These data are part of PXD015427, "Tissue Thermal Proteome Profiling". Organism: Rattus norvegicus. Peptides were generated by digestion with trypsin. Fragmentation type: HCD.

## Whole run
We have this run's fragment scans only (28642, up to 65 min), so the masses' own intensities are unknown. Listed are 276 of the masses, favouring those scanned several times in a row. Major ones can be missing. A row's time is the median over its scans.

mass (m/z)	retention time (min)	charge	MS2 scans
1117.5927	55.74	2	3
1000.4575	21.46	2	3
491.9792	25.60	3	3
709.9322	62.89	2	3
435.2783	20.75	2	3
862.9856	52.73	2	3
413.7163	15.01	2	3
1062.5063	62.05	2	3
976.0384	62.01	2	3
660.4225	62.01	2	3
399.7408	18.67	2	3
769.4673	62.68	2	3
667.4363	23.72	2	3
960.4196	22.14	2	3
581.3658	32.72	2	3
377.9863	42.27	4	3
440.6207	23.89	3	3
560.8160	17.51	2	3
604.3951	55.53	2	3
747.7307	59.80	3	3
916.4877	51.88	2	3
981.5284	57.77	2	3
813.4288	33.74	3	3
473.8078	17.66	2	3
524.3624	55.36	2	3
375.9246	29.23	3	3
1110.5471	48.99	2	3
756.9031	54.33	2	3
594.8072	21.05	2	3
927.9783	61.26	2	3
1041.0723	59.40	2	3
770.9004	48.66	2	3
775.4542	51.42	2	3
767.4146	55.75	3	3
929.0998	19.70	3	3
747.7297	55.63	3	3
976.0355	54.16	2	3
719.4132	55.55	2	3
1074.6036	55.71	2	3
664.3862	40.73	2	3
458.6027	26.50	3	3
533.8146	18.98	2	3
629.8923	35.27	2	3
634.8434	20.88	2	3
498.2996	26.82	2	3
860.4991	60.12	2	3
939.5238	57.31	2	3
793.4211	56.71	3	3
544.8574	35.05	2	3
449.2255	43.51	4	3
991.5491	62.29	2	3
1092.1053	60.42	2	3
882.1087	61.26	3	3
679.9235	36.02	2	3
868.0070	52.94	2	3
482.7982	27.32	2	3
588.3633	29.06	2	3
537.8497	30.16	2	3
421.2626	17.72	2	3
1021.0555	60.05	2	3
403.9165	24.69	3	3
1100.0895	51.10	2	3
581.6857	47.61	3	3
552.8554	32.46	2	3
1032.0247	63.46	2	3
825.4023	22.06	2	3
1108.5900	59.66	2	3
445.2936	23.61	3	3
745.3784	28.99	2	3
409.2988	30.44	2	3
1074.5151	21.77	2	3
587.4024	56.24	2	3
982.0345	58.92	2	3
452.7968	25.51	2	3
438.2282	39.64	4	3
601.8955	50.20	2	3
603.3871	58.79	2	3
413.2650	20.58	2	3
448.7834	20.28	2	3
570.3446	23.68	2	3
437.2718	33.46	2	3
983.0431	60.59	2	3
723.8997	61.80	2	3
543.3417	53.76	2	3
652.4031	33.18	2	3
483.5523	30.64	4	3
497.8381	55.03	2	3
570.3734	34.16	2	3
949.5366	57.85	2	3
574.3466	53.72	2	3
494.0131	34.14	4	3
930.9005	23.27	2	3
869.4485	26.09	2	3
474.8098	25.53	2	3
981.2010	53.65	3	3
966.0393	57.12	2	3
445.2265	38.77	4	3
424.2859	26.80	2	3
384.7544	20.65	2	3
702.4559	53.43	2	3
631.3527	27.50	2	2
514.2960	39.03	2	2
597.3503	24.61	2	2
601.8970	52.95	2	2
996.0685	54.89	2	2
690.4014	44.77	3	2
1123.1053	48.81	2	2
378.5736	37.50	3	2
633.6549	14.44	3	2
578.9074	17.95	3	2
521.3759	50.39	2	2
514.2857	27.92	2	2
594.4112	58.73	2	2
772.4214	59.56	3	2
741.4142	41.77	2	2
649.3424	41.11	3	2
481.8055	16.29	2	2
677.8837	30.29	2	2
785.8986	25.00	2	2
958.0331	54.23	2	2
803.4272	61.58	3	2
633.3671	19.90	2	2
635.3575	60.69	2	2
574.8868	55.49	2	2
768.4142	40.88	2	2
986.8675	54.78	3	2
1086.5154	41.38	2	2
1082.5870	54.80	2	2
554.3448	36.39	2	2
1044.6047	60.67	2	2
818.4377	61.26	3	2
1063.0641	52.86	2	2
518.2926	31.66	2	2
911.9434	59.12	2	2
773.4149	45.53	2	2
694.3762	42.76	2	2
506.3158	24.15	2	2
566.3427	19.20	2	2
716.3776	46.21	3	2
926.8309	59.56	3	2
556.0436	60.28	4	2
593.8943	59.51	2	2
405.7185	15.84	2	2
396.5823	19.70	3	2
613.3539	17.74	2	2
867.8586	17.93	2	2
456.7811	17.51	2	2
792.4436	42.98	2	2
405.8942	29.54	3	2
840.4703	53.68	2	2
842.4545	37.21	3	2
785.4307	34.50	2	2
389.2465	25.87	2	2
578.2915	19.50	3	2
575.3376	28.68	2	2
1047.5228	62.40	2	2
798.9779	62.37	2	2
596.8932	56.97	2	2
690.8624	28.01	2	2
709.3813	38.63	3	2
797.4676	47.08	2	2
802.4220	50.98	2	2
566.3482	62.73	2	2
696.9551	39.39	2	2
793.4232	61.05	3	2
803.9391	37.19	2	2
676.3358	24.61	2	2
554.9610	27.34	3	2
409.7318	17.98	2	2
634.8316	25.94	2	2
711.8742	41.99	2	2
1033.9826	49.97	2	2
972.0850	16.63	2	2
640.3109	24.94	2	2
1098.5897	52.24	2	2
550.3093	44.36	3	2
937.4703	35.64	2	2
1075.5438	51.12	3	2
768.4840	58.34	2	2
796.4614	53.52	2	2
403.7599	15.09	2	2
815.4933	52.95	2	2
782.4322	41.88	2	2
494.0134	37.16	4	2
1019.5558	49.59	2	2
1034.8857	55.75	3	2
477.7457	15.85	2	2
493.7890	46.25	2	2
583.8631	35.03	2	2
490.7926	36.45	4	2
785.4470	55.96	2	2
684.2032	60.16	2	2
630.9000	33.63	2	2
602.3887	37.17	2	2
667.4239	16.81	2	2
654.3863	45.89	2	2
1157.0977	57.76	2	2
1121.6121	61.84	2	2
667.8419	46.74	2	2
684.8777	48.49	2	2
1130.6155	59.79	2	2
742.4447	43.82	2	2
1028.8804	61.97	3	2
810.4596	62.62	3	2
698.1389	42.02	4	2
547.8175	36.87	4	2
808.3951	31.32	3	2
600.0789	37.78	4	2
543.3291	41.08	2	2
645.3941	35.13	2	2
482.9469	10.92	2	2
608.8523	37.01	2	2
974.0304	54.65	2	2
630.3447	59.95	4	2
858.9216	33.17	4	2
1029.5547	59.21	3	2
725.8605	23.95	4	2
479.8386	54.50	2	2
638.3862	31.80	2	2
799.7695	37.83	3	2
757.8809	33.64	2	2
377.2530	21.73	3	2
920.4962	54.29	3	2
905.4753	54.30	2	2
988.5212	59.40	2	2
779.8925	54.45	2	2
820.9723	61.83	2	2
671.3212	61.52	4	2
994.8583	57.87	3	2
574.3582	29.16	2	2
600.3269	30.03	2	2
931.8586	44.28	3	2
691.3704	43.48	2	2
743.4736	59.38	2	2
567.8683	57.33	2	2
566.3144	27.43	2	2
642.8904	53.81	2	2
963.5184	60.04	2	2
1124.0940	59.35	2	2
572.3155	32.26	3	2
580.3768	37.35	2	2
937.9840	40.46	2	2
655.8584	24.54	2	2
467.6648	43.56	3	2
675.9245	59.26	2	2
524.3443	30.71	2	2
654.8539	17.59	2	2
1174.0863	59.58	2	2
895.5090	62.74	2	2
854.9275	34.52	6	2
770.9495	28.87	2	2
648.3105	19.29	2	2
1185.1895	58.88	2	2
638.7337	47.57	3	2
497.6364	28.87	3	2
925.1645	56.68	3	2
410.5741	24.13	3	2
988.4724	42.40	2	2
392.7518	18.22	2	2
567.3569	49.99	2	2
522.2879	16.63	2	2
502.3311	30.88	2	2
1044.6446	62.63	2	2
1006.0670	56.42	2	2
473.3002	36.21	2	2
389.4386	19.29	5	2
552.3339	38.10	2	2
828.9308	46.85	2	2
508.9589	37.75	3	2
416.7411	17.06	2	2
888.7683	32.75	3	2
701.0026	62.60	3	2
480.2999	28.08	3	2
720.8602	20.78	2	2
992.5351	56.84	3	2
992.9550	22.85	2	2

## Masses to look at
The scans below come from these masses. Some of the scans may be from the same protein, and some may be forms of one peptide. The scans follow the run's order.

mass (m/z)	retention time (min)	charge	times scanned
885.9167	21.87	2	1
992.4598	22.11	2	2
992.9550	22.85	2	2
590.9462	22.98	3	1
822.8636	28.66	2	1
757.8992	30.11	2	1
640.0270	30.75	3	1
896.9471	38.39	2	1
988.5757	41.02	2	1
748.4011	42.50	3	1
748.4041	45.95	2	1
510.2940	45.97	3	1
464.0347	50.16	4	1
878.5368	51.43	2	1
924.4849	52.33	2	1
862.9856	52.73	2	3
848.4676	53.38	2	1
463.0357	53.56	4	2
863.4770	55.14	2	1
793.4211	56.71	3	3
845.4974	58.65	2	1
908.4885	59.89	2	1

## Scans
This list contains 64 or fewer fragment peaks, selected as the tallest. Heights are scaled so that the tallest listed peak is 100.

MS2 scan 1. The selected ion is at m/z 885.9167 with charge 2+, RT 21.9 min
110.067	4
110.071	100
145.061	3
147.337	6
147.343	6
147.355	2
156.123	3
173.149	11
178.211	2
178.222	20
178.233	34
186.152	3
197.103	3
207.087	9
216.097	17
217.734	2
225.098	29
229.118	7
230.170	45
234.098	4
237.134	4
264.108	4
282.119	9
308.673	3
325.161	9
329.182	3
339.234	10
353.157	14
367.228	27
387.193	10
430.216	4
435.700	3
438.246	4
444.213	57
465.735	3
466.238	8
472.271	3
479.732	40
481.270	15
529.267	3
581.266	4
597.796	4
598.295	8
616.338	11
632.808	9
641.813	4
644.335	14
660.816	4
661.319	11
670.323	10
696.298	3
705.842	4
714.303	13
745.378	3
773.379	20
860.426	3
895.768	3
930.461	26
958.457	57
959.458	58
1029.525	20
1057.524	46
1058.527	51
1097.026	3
Matched peaks: 714.30 -> y_7; 367.23 -> b_1; 481.27 -> b_3; 644.34 -> b_4; 773.38 -> b_5; 958.46 -> b_7; 479.73 -> b_7++; 1057.52 -> b_8; 529.27 -> b_8++; 597.80 -> b_9++; 696.30 -> y_7-H2O; 660.82 -> b_11-H2O++; 339.23 -> a_1; 616.34 -> a_4; 745.38 -> a_5; 930.46 -> a_7; 1029.53 -> a_8; 145.06 -> int(SG); 197.10 -> int(HS-CO); 207.09 -> int(HS-H2O); 216.10 -> int(SGA); 225.10 -> int(HS); 229.12 -> int(LD); 237.13 -> int(VH); 264.11 -> int(HSG-H2O); 282.12 -> int(HSG); 329.18 -> int(SGAL); 353.16 -> int(HSGA); 110.07 -> H immonium; 230.17 -> tag ion; 959.46 -> b_7 13C; 1058.53 -> b_8 13C
ID: [TMT6plex]-HGGYENAVHSGALDD (0.99)
Source protein: T-complex protein 1 subunit alpha (Tcp1, P28480)

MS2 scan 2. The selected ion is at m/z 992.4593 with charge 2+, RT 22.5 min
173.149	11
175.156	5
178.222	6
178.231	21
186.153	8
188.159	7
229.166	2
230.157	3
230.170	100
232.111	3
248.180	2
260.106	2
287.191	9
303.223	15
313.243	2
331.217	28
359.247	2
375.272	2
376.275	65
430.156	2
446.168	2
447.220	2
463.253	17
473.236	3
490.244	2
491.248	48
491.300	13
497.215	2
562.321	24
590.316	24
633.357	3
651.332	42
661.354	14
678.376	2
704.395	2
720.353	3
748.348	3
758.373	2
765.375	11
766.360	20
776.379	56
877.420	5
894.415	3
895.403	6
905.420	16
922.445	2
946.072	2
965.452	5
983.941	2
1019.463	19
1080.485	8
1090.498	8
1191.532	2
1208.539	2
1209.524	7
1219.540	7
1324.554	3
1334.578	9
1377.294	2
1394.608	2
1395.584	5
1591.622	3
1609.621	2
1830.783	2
Matched peaks: 376.28 -> y_1; 491.30 -> y_2; 651.33 -> y_3; 765.38 -> y_4; 894.42 -> y_5; 965.45 -> y_6; 1208.54 -> y_8; 1394.61 -> y_10; 331.22 -> b_1; 491.25 -> b_2; 590.32 -> b_3; 661.35 -> b_4; 776.38 -> b_5; 905.42 -> b_6; 1019.46 -> b_7; 1090.50 -> b_8; 1219.54 -> b_9; 359.25 -> y_1-NH3; 748.35 -> y_4-NH3; 473.24 -> b_2-H2O; 758.37 -> b_5-H2O; 1591.62 -> b_12-NH3; 303.22 -> a_1; 463.25 -> a_2; 562.32 -> a_3; 633.36 -> a_4; 983.94 -> prec-NH3++; 232.11 -> int(C[Carbamidomethyl]V-CO); 260.11 -> int(C[Carbamidomethyl]V); 430.16 -> int(ADEN); 446.17 -> int(C[Carbamidomethyl]VAD); 230.17 -> tag ion
ID: [TMT6plex]-TC[Carbamidomethyl]VADENAENC[Carbamidomethyl]DK[TMT6plex] (0.99)
Source protein: Albumin (Alb, P02770)

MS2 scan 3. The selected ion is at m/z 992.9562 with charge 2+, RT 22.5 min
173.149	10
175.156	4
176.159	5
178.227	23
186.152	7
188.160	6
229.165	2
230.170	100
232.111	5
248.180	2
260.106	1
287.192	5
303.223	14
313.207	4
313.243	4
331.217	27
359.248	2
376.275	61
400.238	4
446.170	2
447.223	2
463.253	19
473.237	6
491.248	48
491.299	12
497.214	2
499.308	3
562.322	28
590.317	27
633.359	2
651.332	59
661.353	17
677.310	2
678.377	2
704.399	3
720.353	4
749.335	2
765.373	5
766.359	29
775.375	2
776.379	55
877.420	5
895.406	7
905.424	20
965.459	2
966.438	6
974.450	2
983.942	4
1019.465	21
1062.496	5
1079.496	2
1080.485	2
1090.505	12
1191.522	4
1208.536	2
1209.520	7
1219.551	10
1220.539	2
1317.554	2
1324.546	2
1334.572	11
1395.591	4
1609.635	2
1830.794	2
Relative to scan 2, the neutral mass is about 0.99 Da heavier. The peaks in common include scan 2's b_5, b_6, b_7, b_8, b_9, y_1, y_2 and y_3. Moved by the same mass: scan 2's y_4 to 766.36, y_5 to 895.41, y_6 to 966.44, y_8 to 1209.52, y_10 to 1395.59.
Matched peaks: 376.28 -> y_1; 491.30 -> y_2; 651.33 -> y_3; 766.36 -> y_4; 895.41 -> y_5; 966.44 -> y_6; 1080.49 -> y_7; 1209.52 -> y_8; 1324.55 -> y_9; 1395.59 -> y_10; 331.22 -> b_1; 491.25 -> b_2; 590.32 -> b_3; 661.35 -> b_4; 776.38 -> b_5; 905.42 -> b_6; 1019.47 -> b_7; 1090.51 -> b_8; 1219.55 -> b_9; 1334.57 -> b_10; 1609.64 -> b_12; 359.25 -> y_1-NH3; 749.34 -> y_4-NH3; 1191.52 -> y_8-H2O; 473.24 -> b_2-H2O; 1317.55 -> b_10-NH3; 303.22 -> a_1; 463.25 -> a_2; 562.32 -> a_3; 633.36 -> a_4; 983.94 -> prec-H2O++; 232.11 -> int(C[Carbamidomethyl]V-CO); 260.11 -> int(C[Carbamidomethyl]V); 446.17 -> int(C[Carbamidomethyl]VAD); 230.17 -> tag ion
ID: [TMT6plex]-TC[Carbamidomethyl]VADENAEN[Deamidated]C[Carbamidomethyl]DK[TMT6plex] (0.99)
Source protein: Albumin (Alb, P02770)

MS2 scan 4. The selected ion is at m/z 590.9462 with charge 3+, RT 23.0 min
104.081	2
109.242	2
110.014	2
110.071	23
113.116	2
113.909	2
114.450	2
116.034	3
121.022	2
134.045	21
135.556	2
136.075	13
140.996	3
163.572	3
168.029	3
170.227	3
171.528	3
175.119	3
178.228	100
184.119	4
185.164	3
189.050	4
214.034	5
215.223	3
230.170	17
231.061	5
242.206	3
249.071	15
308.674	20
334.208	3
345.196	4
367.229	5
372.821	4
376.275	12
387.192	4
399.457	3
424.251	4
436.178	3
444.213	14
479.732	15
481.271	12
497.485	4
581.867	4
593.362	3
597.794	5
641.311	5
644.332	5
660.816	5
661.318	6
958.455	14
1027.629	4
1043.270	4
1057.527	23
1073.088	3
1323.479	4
The same neutral mass as scan 1, in a different charge state. Shared peaks include scan 1's b_1, b_3, b_4, b_7, b_7++, b_8 and b_9++.
Matched peaks: 134.05 -> y_1; 249.07 -> y_2; 367.23 -> b_1; 184.12 -> b_1++; 424.25 -> b_2; 481.27 -> b_3; 644.33 -> b_4; 387.19 -> b_5++; 444.21 -> b_6++; 958.46 -> b_7; 479.73 -> b_7++; 1057.53 -> b_8; 597.79 -> b_9++; 641.31 -> b_10++; 116.03 -> y_1-H2O; 231.06 -> y_2-H2O; 660.82 -> b_11-H2O++; 110.07 -> H immonium; 136.08 -> Y immonium; 230.17 -> tag ion; 661.32 -> b_11-H2O++ 13C
ID: [TMT6plex]-HGGYENAVHSGALDD (0.99)
Source protein: T-complex protein 1 subunit alpha (Tcp1, P28480)

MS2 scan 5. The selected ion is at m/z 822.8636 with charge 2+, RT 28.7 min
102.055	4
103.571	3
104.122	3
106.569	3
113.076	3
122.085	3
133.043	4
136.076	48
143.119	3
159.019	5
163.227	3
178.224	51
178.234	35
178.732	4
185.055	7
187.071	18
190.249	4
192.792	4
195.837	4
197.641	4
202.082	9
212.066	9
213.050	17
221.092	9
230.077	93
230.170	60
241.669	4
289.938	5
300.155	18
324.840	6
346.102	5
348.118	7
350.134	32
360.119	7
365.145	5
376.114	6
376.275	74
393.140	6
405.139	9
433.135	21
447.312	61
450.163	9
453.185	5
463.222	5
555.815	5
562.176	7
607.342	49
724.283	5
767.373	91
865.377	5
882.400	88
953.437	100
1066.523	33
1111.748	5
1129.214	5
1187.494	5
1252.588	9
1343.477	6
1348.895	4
Matched peaks: 376.28 -> y_1; 447.31 -> y_2; 607.34 -> y_3; 767.37 -> y_4; 882.40 -> y_5; 953.44 -> y_6; 1066.52 -> y_7; 1252.59 -> y_9; 230.08 -> b_2; 393.14 -> b_3; 450.16 -> b_4; 865.38 -> y_5-NH3; 212.07 -> b_2-H2O; 213.05 -> b_2-NH3; 376.11 -> b_3-NH3; 433.14 -> b_4-NH3; 562.18 -> b_5-NH3; 202.08 -> a_2; 365.15 -> a_3; 187.07 -> int(GE); 221.09 -> int(YG); 300.16 -> int(GEL); 350.13 -> int(YGE); 102.06 -> E immonium; 133.04 -> C(cam) immonium; 136.08 -> Y immonium; 230.17 -> tag ion
ID: DNYGELADC[Carbamidomethyl]C[Carbamidomethyl]AK[TMT6plex] (0.99)
Source protein: Albumin (Alb, P02770)

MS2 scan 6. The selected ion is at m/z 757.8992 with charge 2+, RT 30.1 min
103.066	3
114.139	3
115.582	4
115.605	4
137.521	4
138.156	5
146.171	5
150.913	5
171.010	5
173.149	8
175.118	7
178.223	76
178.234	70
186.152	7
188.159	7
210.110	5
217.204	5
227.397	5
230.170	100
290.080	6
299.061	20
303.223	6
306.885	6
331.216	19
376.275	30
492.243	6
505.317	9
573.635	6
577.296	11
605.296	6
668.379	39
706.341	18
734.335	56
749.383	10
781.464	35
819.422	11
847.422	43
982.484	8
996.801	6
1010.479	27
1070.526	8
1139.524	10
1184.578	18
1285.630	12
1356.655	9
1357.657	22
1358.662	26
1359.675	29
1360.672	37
Matched peaks: 376.28 -> y_1; 505.32 -> y_2; 668.38 -> y_3; 781.46 -> y_4; 1070.53 -> y_6; 1184.58 -> y_7; 331.22 -> b_1; 605.30 -> b_3; 734.34 -> b_4; 847.42 -> b_5; 1010.48 -> b_6; 1139.52 -> b_7; 303.22 -> a_1; 577.30 -> a_3; 706.34 -> a_4; 819.42 -> a_5; 982.48 -> a_6; 749.38 -> prec-NH3++; 230.17 -> tag ion
ID: [TMT6plex]-TNC[Carbamidomethyl]ELYEK[TMT6plex] (0.99)
Source protein: Albumin (Alb, P02770)

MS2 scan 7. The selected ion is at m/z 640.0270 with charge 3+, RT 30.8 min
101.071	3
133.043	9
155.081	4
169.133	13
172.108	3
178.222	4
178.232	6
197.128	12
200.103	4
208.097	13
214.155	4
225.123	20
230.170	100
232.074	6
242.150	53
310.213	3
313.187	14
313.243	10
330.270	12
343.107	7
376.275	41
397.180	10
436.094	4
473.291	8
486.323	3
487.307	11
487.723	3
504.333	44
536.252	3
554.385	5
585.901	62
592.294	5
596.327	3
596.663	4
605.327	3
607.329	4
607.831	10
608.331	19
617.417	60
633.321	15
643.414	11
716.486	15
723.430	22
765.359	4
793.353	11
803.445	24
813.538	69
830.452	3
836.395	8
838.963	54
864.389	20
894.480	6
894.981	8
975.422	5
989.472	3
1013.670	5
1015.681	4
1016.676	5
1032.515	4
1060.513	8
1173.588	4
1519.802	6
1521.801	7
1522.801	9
Matched peaks: 376.28 -> y_1; 504.33 -> y_2; 617.42 -> y_3; 716.49 -> y_4; 813.54 -> y_5; 585.90 -> y_6++; 643.41 -> y_7++; 723.43 -> y_8++; 803.45 -> y_9++; 838.96 -> y_10++; 242.15 -> b_2; 313.19 -> b_3; 486.32 -> y_2-H2O; 487.31 -> y_2-NH3; 830.45 -> y_10-NH3++; 894.48 -> y_11-NH3++; 225.12 -> b_2-NH3; 214.16 -> a_2; 169.13 -> int(PV-CO); 172.11 -> int(QA-CO); 197.13 -> int(PV); 200.10 -> int(QA); 232.07 -> int(AC[Carbamidomethyl]); 310.21 -> int(PVL); 436.09 -> int(C[Carbamidomethyl]C[Carbamidomethyl]D); 473.29 -> int(DK[TMT6plex]); 554.39 -> int(K[TMT6plex]PV); 633.32 -> int(C[Carbamidomethyl]DK[TMT6plex]); 793.35 -> int(C[Carbamidomethyl]C[Carbamidomethyl]DK[TMT6plex]); 101.07 -> Q immonium; 133.04 -> C(cam) immonium; 230.17 -> tag ion; 894.98 -> y_11-NH3++ 13C
ID: LQAC[Carbamidomethyl]C[Carbamidomethyl]DK[TMT6plex]PVLQK[TMT6plex] (0.99)
Source protein: Albumin (Alb, P02770)

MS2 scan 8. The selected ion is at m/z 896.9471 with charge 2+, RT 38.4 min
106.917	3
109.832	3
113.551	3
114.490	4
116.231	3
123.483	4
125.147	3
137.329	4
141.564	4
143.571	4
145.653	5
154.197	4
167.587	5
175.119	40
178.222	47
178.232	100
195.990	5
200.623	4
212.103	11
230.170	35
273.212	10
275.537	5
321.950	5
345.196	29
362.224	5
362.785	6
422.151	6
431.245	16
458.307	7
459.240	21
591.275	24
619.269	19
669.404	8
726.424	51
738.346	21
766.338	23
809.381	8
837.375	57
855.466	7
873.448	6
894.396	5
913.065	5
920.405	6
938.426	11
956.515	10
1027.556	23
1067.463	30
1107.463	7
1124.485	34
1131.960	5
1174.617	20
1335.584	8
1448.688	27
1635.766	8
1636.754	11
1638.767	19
Matched peaks: 175.12 -> y_1; 458.31 -> y_4; 669.40 -> y_6; 726.42 -> y_7; 855.47 -> y_8; 956.52 -> y_9; 1027.56 -> y_10; 1174.62 -> y_11; 345.20 -> b_1; 459.24 -> b_2; 619.27 -> b_3; 766.34 -> b_4; 837.38 -> b_5; 938.43 -> b_6; 1067.46 -> b_7; 1124.49 -> b_8; 1335.58 -> b_10; 920.41 -> b_6-H2O; 1107.46 -> b_8-NH3; 431.25 -> a_2; 591.28 -> a_3; 738.35 -> a_4; 809.38 -> a_5; 212.10 -> int(PN); 422.15 -> int(NC[Carbamidomethyl]F); 230.17 -> tag ion
ID: [TMT6plex]-DNC[Carbamidomethyl]FATEGPNLVAR (0.99)
Source protein: Albumin (Alb, P02770)

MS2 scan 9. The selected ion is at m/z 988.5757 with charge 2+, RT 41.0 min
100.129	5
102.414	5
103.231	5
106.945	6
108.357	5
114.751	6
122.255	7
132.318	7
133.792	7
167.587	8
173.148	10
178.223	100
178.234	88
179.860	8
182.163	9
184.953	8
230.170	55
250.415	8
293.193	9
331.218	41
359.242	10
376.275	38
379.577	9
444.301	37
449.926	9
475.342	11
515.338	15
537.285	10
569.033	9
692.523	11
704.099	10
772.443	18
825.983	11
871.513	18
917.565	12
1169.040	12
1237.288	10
Matched peaks: 376.28 -> y_1; 475.34 -> y_2; 917.57 -> y_7; 331.22 -> b_1; 444.30 -> b_2; 515.34 -> b_3; 772.44 -> b_5; 871.51 -> b_6; 359.24 -> y_1-NH3; 230.17 -> tag ion
ID: [TMT6plex]-TLAQEVSTGGVTQVK[TMT6plex] (0.99)
Source protein: Ubiquilin-like protein (Ubqln5, A6I7D9)

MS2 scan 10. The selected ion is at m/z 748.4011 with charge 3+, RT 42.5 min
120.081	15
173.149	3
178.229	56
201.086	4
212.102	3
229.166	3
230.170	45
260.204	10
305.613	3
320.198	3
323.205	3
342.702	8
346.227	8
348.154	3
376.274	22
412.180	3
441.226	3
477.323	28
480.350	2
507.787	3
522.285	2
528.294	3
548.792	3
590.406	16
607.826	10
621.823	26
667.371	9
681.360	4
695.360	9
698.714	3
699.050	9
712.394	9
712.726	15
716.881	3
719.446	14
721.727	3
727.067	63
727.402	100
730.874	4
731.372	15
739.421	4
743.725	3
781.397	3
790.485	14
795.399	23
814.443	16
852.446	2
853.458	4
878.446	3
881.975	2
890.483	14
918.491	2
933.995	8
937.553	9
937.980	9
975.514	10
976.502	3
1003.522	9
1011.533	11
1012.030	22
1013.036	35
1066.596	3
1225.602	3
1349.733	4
Matched peaks: 376.27 -> y_1; 477.32 -> y_2; 590.41 -> y_3; 719.45 -> y_4; 790.49 -> y_5; 937.55 -> y_6; 1066.60 -> y_7; 890.48 -> y_13++; 934.00 -> y_14++; 881.98 -> y_13-NH3++; 528.29 -> b_3-CH4SO; 731.37 -> b_4-NH3; 727.07 -> prec-CH4SO+++; 348.15 -> int(AEF); 412.18 -> int(PNAE); 120.08 -> F immonium; 230.17 -> tag ion; 727.40 -> prec-CH4SO+++ 13C
ID: [TMT6plex]-M[Oxidation]SQRFPNAEFAEITK[TMT6plex] (0.99)
Source protein: Albumin (Alb, P02770)

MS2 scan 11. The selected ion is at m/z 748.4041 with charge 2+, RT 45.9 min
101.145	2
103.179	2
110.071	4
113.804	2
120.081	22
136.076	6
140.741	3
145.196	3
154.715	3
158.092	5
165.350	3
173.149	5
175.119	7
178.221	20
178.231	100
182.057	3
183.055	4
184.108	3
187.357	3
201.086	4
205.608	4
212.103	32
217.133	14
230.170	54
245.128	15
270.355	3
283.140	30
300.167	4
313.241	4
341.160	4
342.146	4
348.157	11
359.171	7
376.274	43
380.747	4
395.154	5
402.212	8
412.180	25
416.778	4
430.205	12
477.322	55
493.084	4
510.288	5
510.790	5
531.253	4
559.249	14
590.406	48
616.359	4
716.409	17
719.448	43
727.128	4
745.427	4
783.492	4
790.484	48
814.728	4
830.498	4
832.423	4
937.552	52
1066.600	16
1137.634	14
Against scan 10, this peptide measures about 747.39 Da lighter. The peaks in common include that scan's y_1, y_2, y_3, y_4, y_5, y_6 and y_7.
Matched peaks: 376.27 -> y_1; 477.32 -> y_2; 590.41 -> y_3; 719.45 -> y_4; 790.48 -> y_5; 937.55 -> y_6; 1066.60 -> y_7; 1137.63 -> y_8; 245.13 -> b_2; 359.17 -> b_3; 430.21 -> b_4; 559.25 -> b_5; 341.16 -> b_3-H2O; 342.15 -> b_3-NH3; 217.13 -> a_2; 402.21 -> a_4; 531.25 -> a_5; 184.11 -> int(PN-CO); 201.09 -> int(AE); 212.10 -> int(PN); 283.14 -> int(PNA); 348.16 -> int(AEF); 412.18 -> int(PNAE); 120.08 -> F immonium; 230.17 -> tag ion
ID: FPNAEFAEITK[TMT6plex] (0.99)
Source protein: Albumin (Alb, P02770)

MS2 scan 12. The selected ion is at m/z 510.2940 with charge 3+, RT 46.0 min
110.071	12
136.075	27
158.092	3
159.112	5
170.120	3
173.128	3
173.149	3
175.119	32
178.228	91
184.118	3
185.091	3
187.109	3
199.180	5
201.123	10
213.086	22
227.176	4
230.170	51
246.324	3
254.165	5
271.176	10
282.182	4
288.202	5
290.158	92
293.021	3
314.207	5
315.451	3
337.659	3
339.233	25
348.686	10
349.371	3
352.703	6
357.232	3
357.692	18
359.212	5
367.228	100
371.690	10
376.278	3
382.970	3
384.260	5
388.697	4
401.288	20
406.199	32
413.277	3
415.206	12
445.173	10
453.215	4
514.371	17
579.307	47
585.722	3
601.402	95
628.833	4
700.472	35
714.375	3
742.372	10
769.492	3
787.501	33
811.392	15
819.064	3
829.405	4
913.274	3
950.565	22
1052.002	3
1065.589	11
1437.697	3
Matched peaks: 175.12 -> y_1; 288.20 -> y_2; 401.29 -> y_3; 514.37 -> y_4; 601.40 -> y_5; 700.47 -> y_6; 787.50 -> y_7; 950.57 -> y_8; 1065.59 -> y_9; 367.23 -> b_1; 184.12 -> b_1++; 579.31 -> b_3; 290.16 -> b_3++; 742.37 -> b_4; 371.69 -> b_4++; 829.41 -> b_5; 415.21 -> b_5++; 158.09 -> y_1-NH3; 271.18 -> y_2-NH3; 384.26 -> y_3-NH3; 769.49 -> y_7-H2O; 811.39 -> b_5-H2O; 406.20 -> b_5-H2O++; 339.23 -> a_1; 714.38 -> a_4; 159.11 -> int(SV-CO); 173.13 -> int(SL-CO); 185.09 -> int(PD-CO); 187.11 -> int(SV); 199.18 -> int(LL-CO); 201.12 -> int(SL); 213.09 -> int(PD); 227.18 -> int(LL); 314.21 -> int(SLL); 413.28 -> int(VSLL); 110.07 -> H immonium; 136.08 -> Y immonium; 230.17 -> tag ion
ID: [TMT6plex]-HPDYSVSLLLR (0.99)
Source protein: Albumin (Alb, P02770)

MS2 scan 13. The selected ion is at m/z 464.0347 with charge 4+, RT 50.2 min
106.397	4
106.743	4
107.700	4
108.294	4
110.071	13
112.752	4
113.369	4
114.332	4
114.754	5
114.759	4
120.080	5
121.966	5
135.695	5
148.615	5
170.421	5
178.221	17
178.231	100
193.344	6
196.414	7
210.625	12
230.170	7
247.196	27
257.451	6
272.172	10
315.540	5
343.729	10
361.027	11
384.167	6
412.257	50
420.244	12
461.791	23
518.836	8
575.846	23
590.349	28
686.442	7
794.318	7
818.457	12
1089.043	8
Matched peaks: 272.17 -> y_2; 686.44 -> y_4; 343.73 -> y_4++; 412.26 -> y_5++; 461.79 -> y_6++; 575.85 -> y_8++; 420.24 -> b_1; 590.35 -> b_3; 818.46 -> b_5; 110.07 -> H immonium; 230.17 -> tag ion
ID: [TMT6plex]-W[Trp->Kynurenin]IGLDLVHGK[TMT6plex]PR (0.90)
Source protein: T-complex protein 1 subunit alpha (Tcp1, P28480)

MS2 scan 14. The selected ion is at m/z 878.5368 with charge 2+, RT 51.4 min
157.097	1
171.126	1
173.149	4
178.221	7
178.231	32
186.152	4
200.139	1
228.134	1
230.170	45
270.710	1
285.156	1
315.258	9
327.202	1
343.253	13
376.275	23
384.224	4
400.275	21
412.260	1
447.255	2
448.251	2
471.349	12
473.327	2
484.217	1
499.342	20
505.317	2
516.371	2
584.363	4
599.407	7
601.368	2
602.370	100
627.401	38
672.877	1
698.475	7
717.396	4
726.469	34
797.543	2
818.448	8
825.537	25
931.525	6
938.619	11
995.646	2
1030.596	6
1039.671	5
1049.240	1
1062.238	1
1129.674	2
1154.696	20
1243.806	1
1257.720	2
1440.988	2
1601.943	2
Matched peaks: 376.28 -> y_1; 505.32 -> y_2; 602.37 -> y_3; 717.40 -> y_4; 818.45 -> y_5; 931.53 -> y_6; 1030.60 -> y_7; 1129.67 -> y_8; 1257.72 -> y_9; 343.25 -> b_1; 400.28 -> b_2; 499.34 -> b_3; 627.40 -> b_4; 726.47 -> b_5; 825.54 -> b_6; 938.62 -> b_7; 1039.67 -> b_8; 1154.70 -> b_9; 584.36 -> y_3-H2O; 315.26 -> a_1; 471.35 -> a_3; 599.41 -> a_4; 698.48 -> a_5; 797.54 -> a_6; 157.10 -> int(GV); 200.14 -> int(VQ-CO); 228.13 -> int(VQ); 285.16 -> int(GVQ); 327.20 -> int(VQV); 384.22 -> int(GVQV); 230.17 -> tag ion
ID: [TMT6plex]-LGVQVVITDPEK[TMT6plex] (0.99)
Source protein: T-complex protein 1 subunit alpha (Tcp1, P28480)

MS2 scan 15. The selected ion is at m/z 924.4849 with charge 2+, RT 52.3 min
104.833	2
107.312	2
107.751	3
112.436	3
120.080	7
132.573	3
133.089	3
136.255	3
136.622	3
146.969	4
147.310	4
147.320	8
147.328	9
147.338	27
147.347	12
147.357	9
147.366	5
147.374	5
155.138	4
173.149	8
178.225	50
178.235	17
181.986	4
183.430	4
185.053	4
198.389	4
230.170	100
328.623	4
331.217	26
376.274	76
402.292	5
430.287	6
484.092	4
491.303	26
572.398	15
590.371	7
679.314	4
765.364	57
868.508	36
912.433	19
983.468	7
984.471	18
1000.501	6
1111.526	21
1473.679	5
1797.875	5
Matched peaks: 376.27 -> y_1; 491.30 -> y_2; 590.37 -> y_3; 331.22 -> b_1; 430.29 -> b_2; 765.36 -> b_5; 912.43 -> b_6; 983.47 -> b_7; 1111.53 -> b_8; 402.29 -> a_2; 120.08 -> F immonium; 230.17 -> tag ion
ID: [TMT6plex]-TVM[Dioxidation]GDFAQFVDK[TMT6plex] (0.90)
Source protein: Albumin (Alb, P02770)

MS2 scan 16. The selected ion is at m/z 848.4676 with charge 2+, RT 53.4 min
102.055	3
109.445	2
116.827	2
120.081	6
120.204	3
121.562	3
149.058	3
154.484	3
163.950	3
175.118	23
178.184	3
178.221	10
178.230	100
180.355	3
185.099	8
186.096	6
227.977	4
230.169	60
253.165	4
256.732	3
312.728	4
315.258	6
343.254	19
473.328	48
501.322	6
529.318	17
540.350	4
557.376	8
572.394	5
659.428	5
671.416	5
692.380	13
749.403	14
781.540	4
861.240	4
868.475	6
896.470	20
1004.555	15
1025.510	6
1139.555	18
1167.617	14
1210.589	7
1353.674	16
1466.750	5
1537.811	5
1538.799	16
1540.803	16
Matched peaks: 175.12 -> y_1; 557.38 -> y_5; 671.42 -> y_6; 1004.56 -> y_9; 1167.62 -> y_10; 1353.67 -> y_12; 343.25 -> b_1; 529.32 -> b_3; 692.38 -> b_4; 749.40 -> b_5; 896.47 -> b_6; 1025.51 -> b_7; 1139.56 -> b_8; 1210.59 -> b_9; 540.35 -> y_5-NH3; 315.26 -> a_1; 501.32 -> a_3; 868.48 -> a_6; 102.06 -> E immonium; 120.08 -> F immonium; 230.17 -> tag ion
ID: [TMT6plex]-LGEYGFQ[Deamidated]NAVLVR (0.90) / [TMT6plex]-LGEYGFQN[Deamidated]AVLVR (0.05)
Source protein: Albumin (Alb, P02770)

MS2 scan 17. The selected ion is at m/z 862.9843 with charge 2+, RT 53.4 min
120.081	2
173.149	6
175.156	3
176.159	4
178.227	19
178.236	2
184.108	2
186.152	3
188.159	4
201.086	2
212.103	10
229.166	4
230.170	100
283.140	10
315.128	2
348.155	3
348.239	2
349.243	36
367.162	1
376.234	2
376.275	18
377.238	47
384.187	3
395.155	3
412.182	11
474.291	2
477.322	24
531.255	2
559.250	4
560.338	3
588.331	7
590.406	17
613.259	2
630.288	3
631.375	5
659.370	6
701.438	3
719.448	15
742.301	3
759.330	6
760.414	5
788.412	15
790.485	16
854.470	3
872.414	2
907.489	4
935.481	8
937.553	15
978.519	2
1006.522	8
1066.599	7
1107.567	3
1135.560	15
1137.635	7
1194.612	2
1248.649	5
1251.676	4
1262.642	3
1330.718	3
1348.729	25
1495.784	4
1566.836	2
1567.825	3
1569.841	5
Compared with scan 11, this peptide measures about 229.16 Da heavier. The peaks in common include that scan's y_1, y_2, y_3, y_4, y_5, y_6, y_7 and y_8. Moved by the same mass: that scan's b_2 to 474.29, b_3 to 588.33, b_4 to 659.37, b_5 to 788.41.
Matched peaks: 376.28 -> y_1; 477.32 -> y_2; 590.41 -> y_3; 719.45 -> y_4; 790.49 -> y_5; 937.55 -> y_6; 1066.60 -> y_7; 1137.64 -> y_8; 1251.68 -> y_9; 1348.73 -> y_10; 377.24 -> b_1; 474.29 -> b_2; 588.33 -> b_3; 659.37 -> b_4; 788.41 -> b_5; 935.48 -> b_6; 1006.52 -> b_7; 1135.56 -> b_8; 1248.65 -> b_9; 701.44 -> y_4-H2O; 1330.72 -> y_10-H2O; 349.24 -> a_1; 560.34 -> a_3; 631.38 -> a_4; 760.41 -> a_5; 907.49 -> a_6; 978.52 -> a_7; 1107.57 -> a_8; 854.47 -> prec-NH3++; 184.11 -> int(PN-CO); 201.09 -> int(AE); 212.10 -> int(PN); 283.14 -> int(PNA); 315.13 -> int(NAE); 348.16 -> int(AEF); 412.18 -> int(PNAE); 559.25 -> int(PNAEF); 630.29 -> int(PNAEFA); 120.08 -> F immonium; 230.17 -> tag ion
ID: [TMT6plex]-FPNAEFAEITK[TMT6plex] (0.99)
Source protein: Albumin (Alb, P02770)

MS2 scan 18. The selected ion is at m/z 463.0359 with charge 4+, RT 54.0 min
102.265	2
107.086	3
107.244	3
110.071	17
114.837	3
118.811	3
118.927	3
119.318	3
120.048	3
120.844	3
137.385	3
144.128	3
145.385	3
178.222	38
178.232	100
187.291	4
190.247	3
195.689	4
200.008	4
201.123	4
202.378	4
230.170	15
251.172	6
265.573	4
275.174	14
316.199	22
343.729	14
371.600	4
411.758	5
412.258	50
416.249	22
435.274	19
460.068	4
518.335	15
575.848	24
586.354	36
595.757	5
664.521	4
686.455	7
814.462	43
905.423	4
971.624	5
Against scan 13, this peptide measures about 4.00 Da lighter. Shared peaks include that scan's y_4, y_4++, y_5++ and y_8++. Moved by the same mass: that scan's b_1 to 416.25, b_3 to 586.35, b_5 to 814.46.
Matched peaks: 686.46 -> y_4; 343.73 -> y_4++; 412.26 -> y_5++; 275.17 -> y_5+++; 518.34 -> y_7++; 575.85 -> y_8++; 416.25 -> b_1; 586.35 -> b_3; 814.46 -> b_5; 110.07 -> H immonium; 230.17 -> tag ion
ID: [TMT6plex]-WIGLDLVHGK[TMT6plex]PR (0.99)
Source protein: T-complex protein 1 subunit alpha (Tcp1, P28480)

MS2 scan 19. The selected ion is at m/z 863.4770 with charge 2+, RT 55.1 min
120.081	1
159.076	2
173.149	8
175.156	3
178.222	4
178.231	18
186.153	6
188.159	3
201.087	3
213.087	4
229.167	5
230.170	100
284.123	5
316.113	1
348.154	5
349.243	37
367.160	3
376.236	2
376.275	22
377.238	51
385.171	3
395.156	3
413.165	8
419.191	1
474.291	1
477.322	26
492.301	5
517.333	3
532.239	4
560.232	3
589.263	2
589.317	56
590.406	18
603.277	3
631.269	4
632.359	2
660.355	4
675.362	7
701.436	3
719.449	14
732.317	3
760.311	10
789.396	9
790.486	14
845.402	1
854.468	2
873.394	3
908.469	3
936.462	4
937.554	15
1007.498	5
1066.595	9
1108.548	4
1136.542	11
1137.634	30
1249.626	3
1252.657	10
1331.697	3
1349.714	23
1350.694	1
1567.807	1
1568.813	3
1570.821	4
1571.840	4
Relative to scan 17, this peptide measures about 0.99 Da heavier. Shared peaks include scan 17's y_1, y_2, y_3, y_4, y_5, y_6, y_7 and y_8. Shifted by that mass: scan 17's b_3 to 589.32, b_4 to 660.36, b_5 to 789.40, b_6 to 936.46, b_7 to 1007.50.
Matched peaks: 376.28 -> y_1; 477.32 -> y_2; 590.41 -> y_3; 719.45 -> y_4; 790.49 -> y_5; 937.55 -> y_6; 1066.60 -> y_7; 1137.63 -> y_8; 1252.66 -> y_9; 1349.71 -> y_10; 675.36 -> y_10++; 377.24 -> b_1; 474.29 -> b_2; 589.32 -> b_3; 660.36 -> b_4; 789.40 -> b_5; 936.46 -> b_6; 1007.50 -> b_7; 1136.54 -> b_8; 1249.63 -> b_9; 701.44 -> y_4-H2O; 1331.70 -> y_10-H2O; 349.24 -> a_1; 632.36 -> a_4; 908.47 -> a_6; 1108.55 -> a_8; 854.47 -> prec-H2O++; 201.09 -> int(AE); 213.09 -> int(PN[Deamidated]); 284.12 -> int(PN[Deamidated]A); 316.11 -> int(N[Deamidated]AE); 348.15 -> int(AEF); 413.17 -> int(PN[Deamidated]AE); 419.19 -> int(AEFA); 560.23 -> int(PN[Deamidated]AEF); 631.27 -> int(PN[Deamidated]AEFA); 120.08 -> F immonium; 230.17 -> tag ion
ID: [TMT6plex]-FPN[Deamidated]AEFAEITK[TMT6plex] (0.99)
Source protein: Albumin (Alb, P02770)

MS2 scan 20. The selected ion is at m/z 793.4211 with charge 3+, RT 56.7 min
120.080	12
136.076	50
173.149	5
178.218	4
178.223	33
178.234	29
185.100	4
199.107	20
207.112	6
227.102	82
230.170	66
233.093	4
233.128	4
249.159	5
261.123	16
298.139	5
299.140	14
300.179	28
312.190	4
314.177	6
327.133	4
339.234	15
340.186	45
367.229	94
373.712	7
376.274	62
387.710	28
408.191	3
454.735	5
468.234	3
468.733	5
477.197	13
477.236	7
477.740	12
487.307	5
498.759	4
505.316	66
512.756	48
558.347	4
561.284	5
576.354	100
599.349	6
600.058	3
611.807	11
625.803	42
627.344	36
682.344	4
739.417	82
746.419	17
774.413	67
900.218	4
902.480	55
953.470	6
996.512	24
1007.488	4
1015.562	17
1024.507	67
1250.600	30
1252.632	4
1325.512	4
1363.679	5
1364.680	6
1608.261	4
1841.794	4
Matched peaks: none made
ID: no confident match

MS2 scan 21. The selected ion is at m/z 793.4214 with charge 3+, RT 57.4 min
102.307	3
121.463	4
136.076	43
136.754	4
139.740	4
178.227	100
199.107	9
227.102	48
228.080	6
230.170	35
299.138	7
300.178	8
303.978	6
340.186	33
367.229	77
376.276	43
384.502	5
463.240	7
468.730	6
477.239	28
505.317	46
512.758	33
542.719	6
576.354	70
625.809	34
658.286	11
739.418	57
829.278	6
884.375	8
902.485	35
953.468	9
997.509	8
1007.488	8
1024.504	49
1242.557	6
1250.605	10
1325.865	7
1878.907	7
Matched peaks: 376.28 -> y_1; 505.32 -> y_2; 576.35 -> y_3; 739.42 -> y_4; 902.49 -> y_5; 367.23 -> b_1; 953.47 -> b_5; 477.24 -> b_5++; 1024.50 -> b_6; 512.76 -> b_6++; 1250.61 -> b_8; 625.81 -> b_8++; 997.51 -> y_14-H2O++; 199.11 -> int(PE-CO); 227.10 -> int(PE); 340.19 -> int(PEL); 658.29 -> int(P[Oxidation]YFYA); 136.08 -> Y immonium; 230.17 -> tag ion
ID: [TMT6plex]-HP[Oxidation]YFYAPELLYYAEK[TMT6plex] (0.70) / other (0.30)
Source protein: Albumin (Alb, P02770), if the peptide is right

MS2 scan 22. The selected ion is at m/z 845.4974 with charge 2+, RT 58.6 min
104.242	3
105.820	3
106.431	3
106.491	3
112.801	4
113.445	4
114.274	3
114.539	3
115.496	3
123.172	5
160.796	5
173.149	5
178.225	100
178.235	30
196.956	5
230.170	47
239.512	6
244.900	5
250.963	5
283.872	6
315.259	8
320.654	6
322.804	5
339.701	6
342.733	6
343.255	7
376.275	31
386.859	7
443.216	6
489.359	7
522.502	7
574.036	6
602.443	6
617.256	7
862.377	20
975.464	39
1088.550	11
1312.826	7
Matched peaks: 376.28 -> y_1; 489.36 -> y_2; 602.44 -> y_3; 343.26 -> b_1; 862.38 -> b_5; 975.46 -> b_6; 1088.55 -> b_7; 315.26 -> a_1; 230.17 -> tag ion
ID: [TMT6plex]-IC[Carbamidomethyl]DDELILIK[TMT6plex] (0.90)
Source protein: T-complex protein 1 subunit alpha (Tcp1, P28480)

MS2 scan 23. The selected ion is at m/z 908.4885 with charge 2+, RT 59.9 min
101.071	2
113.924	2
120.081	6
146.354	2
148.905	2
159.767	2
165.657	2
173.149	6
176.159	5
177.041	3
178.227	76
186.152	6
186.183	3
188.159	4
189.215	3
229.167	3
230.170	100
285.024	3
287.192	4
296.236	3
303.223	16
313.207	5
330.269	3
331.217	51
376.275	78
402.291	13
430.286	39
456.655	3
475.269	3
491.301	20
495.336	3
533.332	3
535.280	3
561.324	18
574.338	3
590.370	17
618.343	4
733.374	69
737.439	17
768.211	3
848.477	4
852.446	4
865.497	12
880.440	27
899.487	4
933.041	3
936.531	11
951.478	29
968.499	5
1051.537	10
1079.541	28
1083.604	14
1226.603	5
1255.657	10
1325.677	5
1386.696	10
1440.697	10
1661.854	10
Against scan 15, the neutral mass is about 31.99 Da lighter. Recurring here: scan 15's b_1, b_2, y_1, y_2 and y_3. Shifted by that mass: scan 15's b_5 to 733.37, b_6 to 880.44, b_7 to 951.48, b_8 to 1079.54.
Matched peaks: 376.28 -> y_1; 491.30 -> y_2; 590.37 -> y_3; 737.44 -> y_4; 865.50 -> y_5; 936.53 -> y_6; 1083.60 -> y_7; 1255.66 -> y_9; 1386.70 -> y_10; 331.22 -> b_1; 430.29 -> b_2; 561.32 -> b_3; 618.34 -> b_4; 733.37 -> b_5; 880.44 -> b_6; 951.48 -> b_7; 1079.54 -> b_8; 1226.60 -> b_9; 1325.68 -> b_10; 1440.70 -> b_11; 848.48 -> y_5-NH3; 303.22 -> a_1; 402.29 -> a_2; 533.33 -> a_3; 852.45 -> a_6; 1051.54 -> a_8; 899.49 -> prec-H2O++; 101.07 -> Q immonium; 120.08 -> F immonium; 230.17 -> tag ion
ID: [TMT6plex]-TVMGDFAQFVDK[TMT6plex] (0.99)
Source protein: Albumin (Alb, P02770)

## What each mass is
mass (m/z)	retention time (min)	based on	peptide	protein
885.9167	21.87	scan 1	[TMT6plex]-HGGYENAVHSGALDD	Tcp1
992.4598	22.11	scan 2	[TMT6plex]-TC[Carbamidomethyl]VADENAENC[Carbamidomethyl]DK[TMT6plex]	Alb
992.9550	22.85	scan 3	[TMT6plex]-TC[Carbamidomethyl]VADENAEN[Deamidated]C[Carbamidomethyl]DK[TMT6plex]	Alb
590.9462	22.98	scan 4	[TMT6plex]-HGGYENAVHSGALDD	Tcp1
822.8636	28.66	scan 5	DNYGELADC[Carbamidomethyl]C[Carbamidomethyl]AK[TMT6plex]	Alb
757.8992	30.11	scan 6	[TMT6plex]-TNC[Carbamidomethyl]ELYEK[TMT6plex]	Alb
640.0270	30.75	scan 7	LQAC[Carbamidomethyl]C[Carbamidomethyl]DK[TMT6plex]PVLQK[TMT6plex]	Alb
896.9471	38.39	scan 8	[TMT6plex]-DNC[Carbamidomethyl]FATEGPNLVAR	Alb
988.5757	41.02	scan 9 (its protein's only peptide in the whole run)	[TMT6plex]-TLAQEVSTGGVTQVK[TMT6plex]	Ubqln5 (rests on one peptide)
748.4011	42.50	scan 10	[TMT6plex]-M[Oxidation]SQRFPNAEFAEITK[TMT6plex]	Alb
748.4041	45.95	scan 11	FPNAEFAEITK[TMT6plex]	Alb
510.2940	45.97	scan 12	[TMT6plex]-HPDYSVSLLLR	Alb
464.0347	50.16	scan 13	[TMT6plex]-W[Trp->Kynurenin]IGLDLVHGK[TMT6plex]PR	Tcp1
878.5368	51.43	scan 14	[TMT6plex]-LGVQVVITDPEK[TMT6plex]	Tcp1
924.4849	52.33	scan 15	[TMT6plex]-TVM[Dioxidation]GDFAQFVDK[TMT6plex]	Alb
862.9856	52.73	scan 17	[TMT6plex]-FPNAEFAEITK[TMT6plex]	Alb
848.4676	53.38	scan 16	[TMT6plex]-LGEYGFQ[Deamidated]NAVLVR (site uncertain)	Alb
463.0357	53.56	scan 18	[TMT6plex]-WIGLDLVHGK[TMT6plex]PR	Tcp1
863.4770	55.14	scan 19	[TMT6plex]-FPN[Deamidated]AEFAEITK[TMT6plex]	Alb
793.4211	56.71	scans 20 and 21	[TMT6plex]-HP[Oxidation]YFYAPELLYYAEK[TMT6plex] (uncertain)	Alb, if the peptide is right
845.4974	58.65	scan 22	[TMT6plex]-IC[Carbamidomethyl]DDELILIK[TMT6plex]	Tcp1
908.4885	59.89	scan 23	[TMT6plex]-TVMGDFAQFVDK[TMT6plex]	Alb

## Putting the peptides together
- Scans 1, 4, 13, 14, 18 and 22: 4 peptides of T-complex protein 1 subunit alpha (Tcp1, P28480). These scans cover residues 248-259, 356-365, 485-496 and 542-556 of its 556 residues.
- Scans 2, 3, 5, 6, 7, 8, 10, 11, 12, 15, 16, 17, 19 and 23: 10 peptides of Albumin (Alb, P02770). These scans cover residues 76-88, 106-117, 243-257, 299-310, 362-372, 414-434, 570-581 and 589-602 of its 608 residues. Scan 21 may belong here too.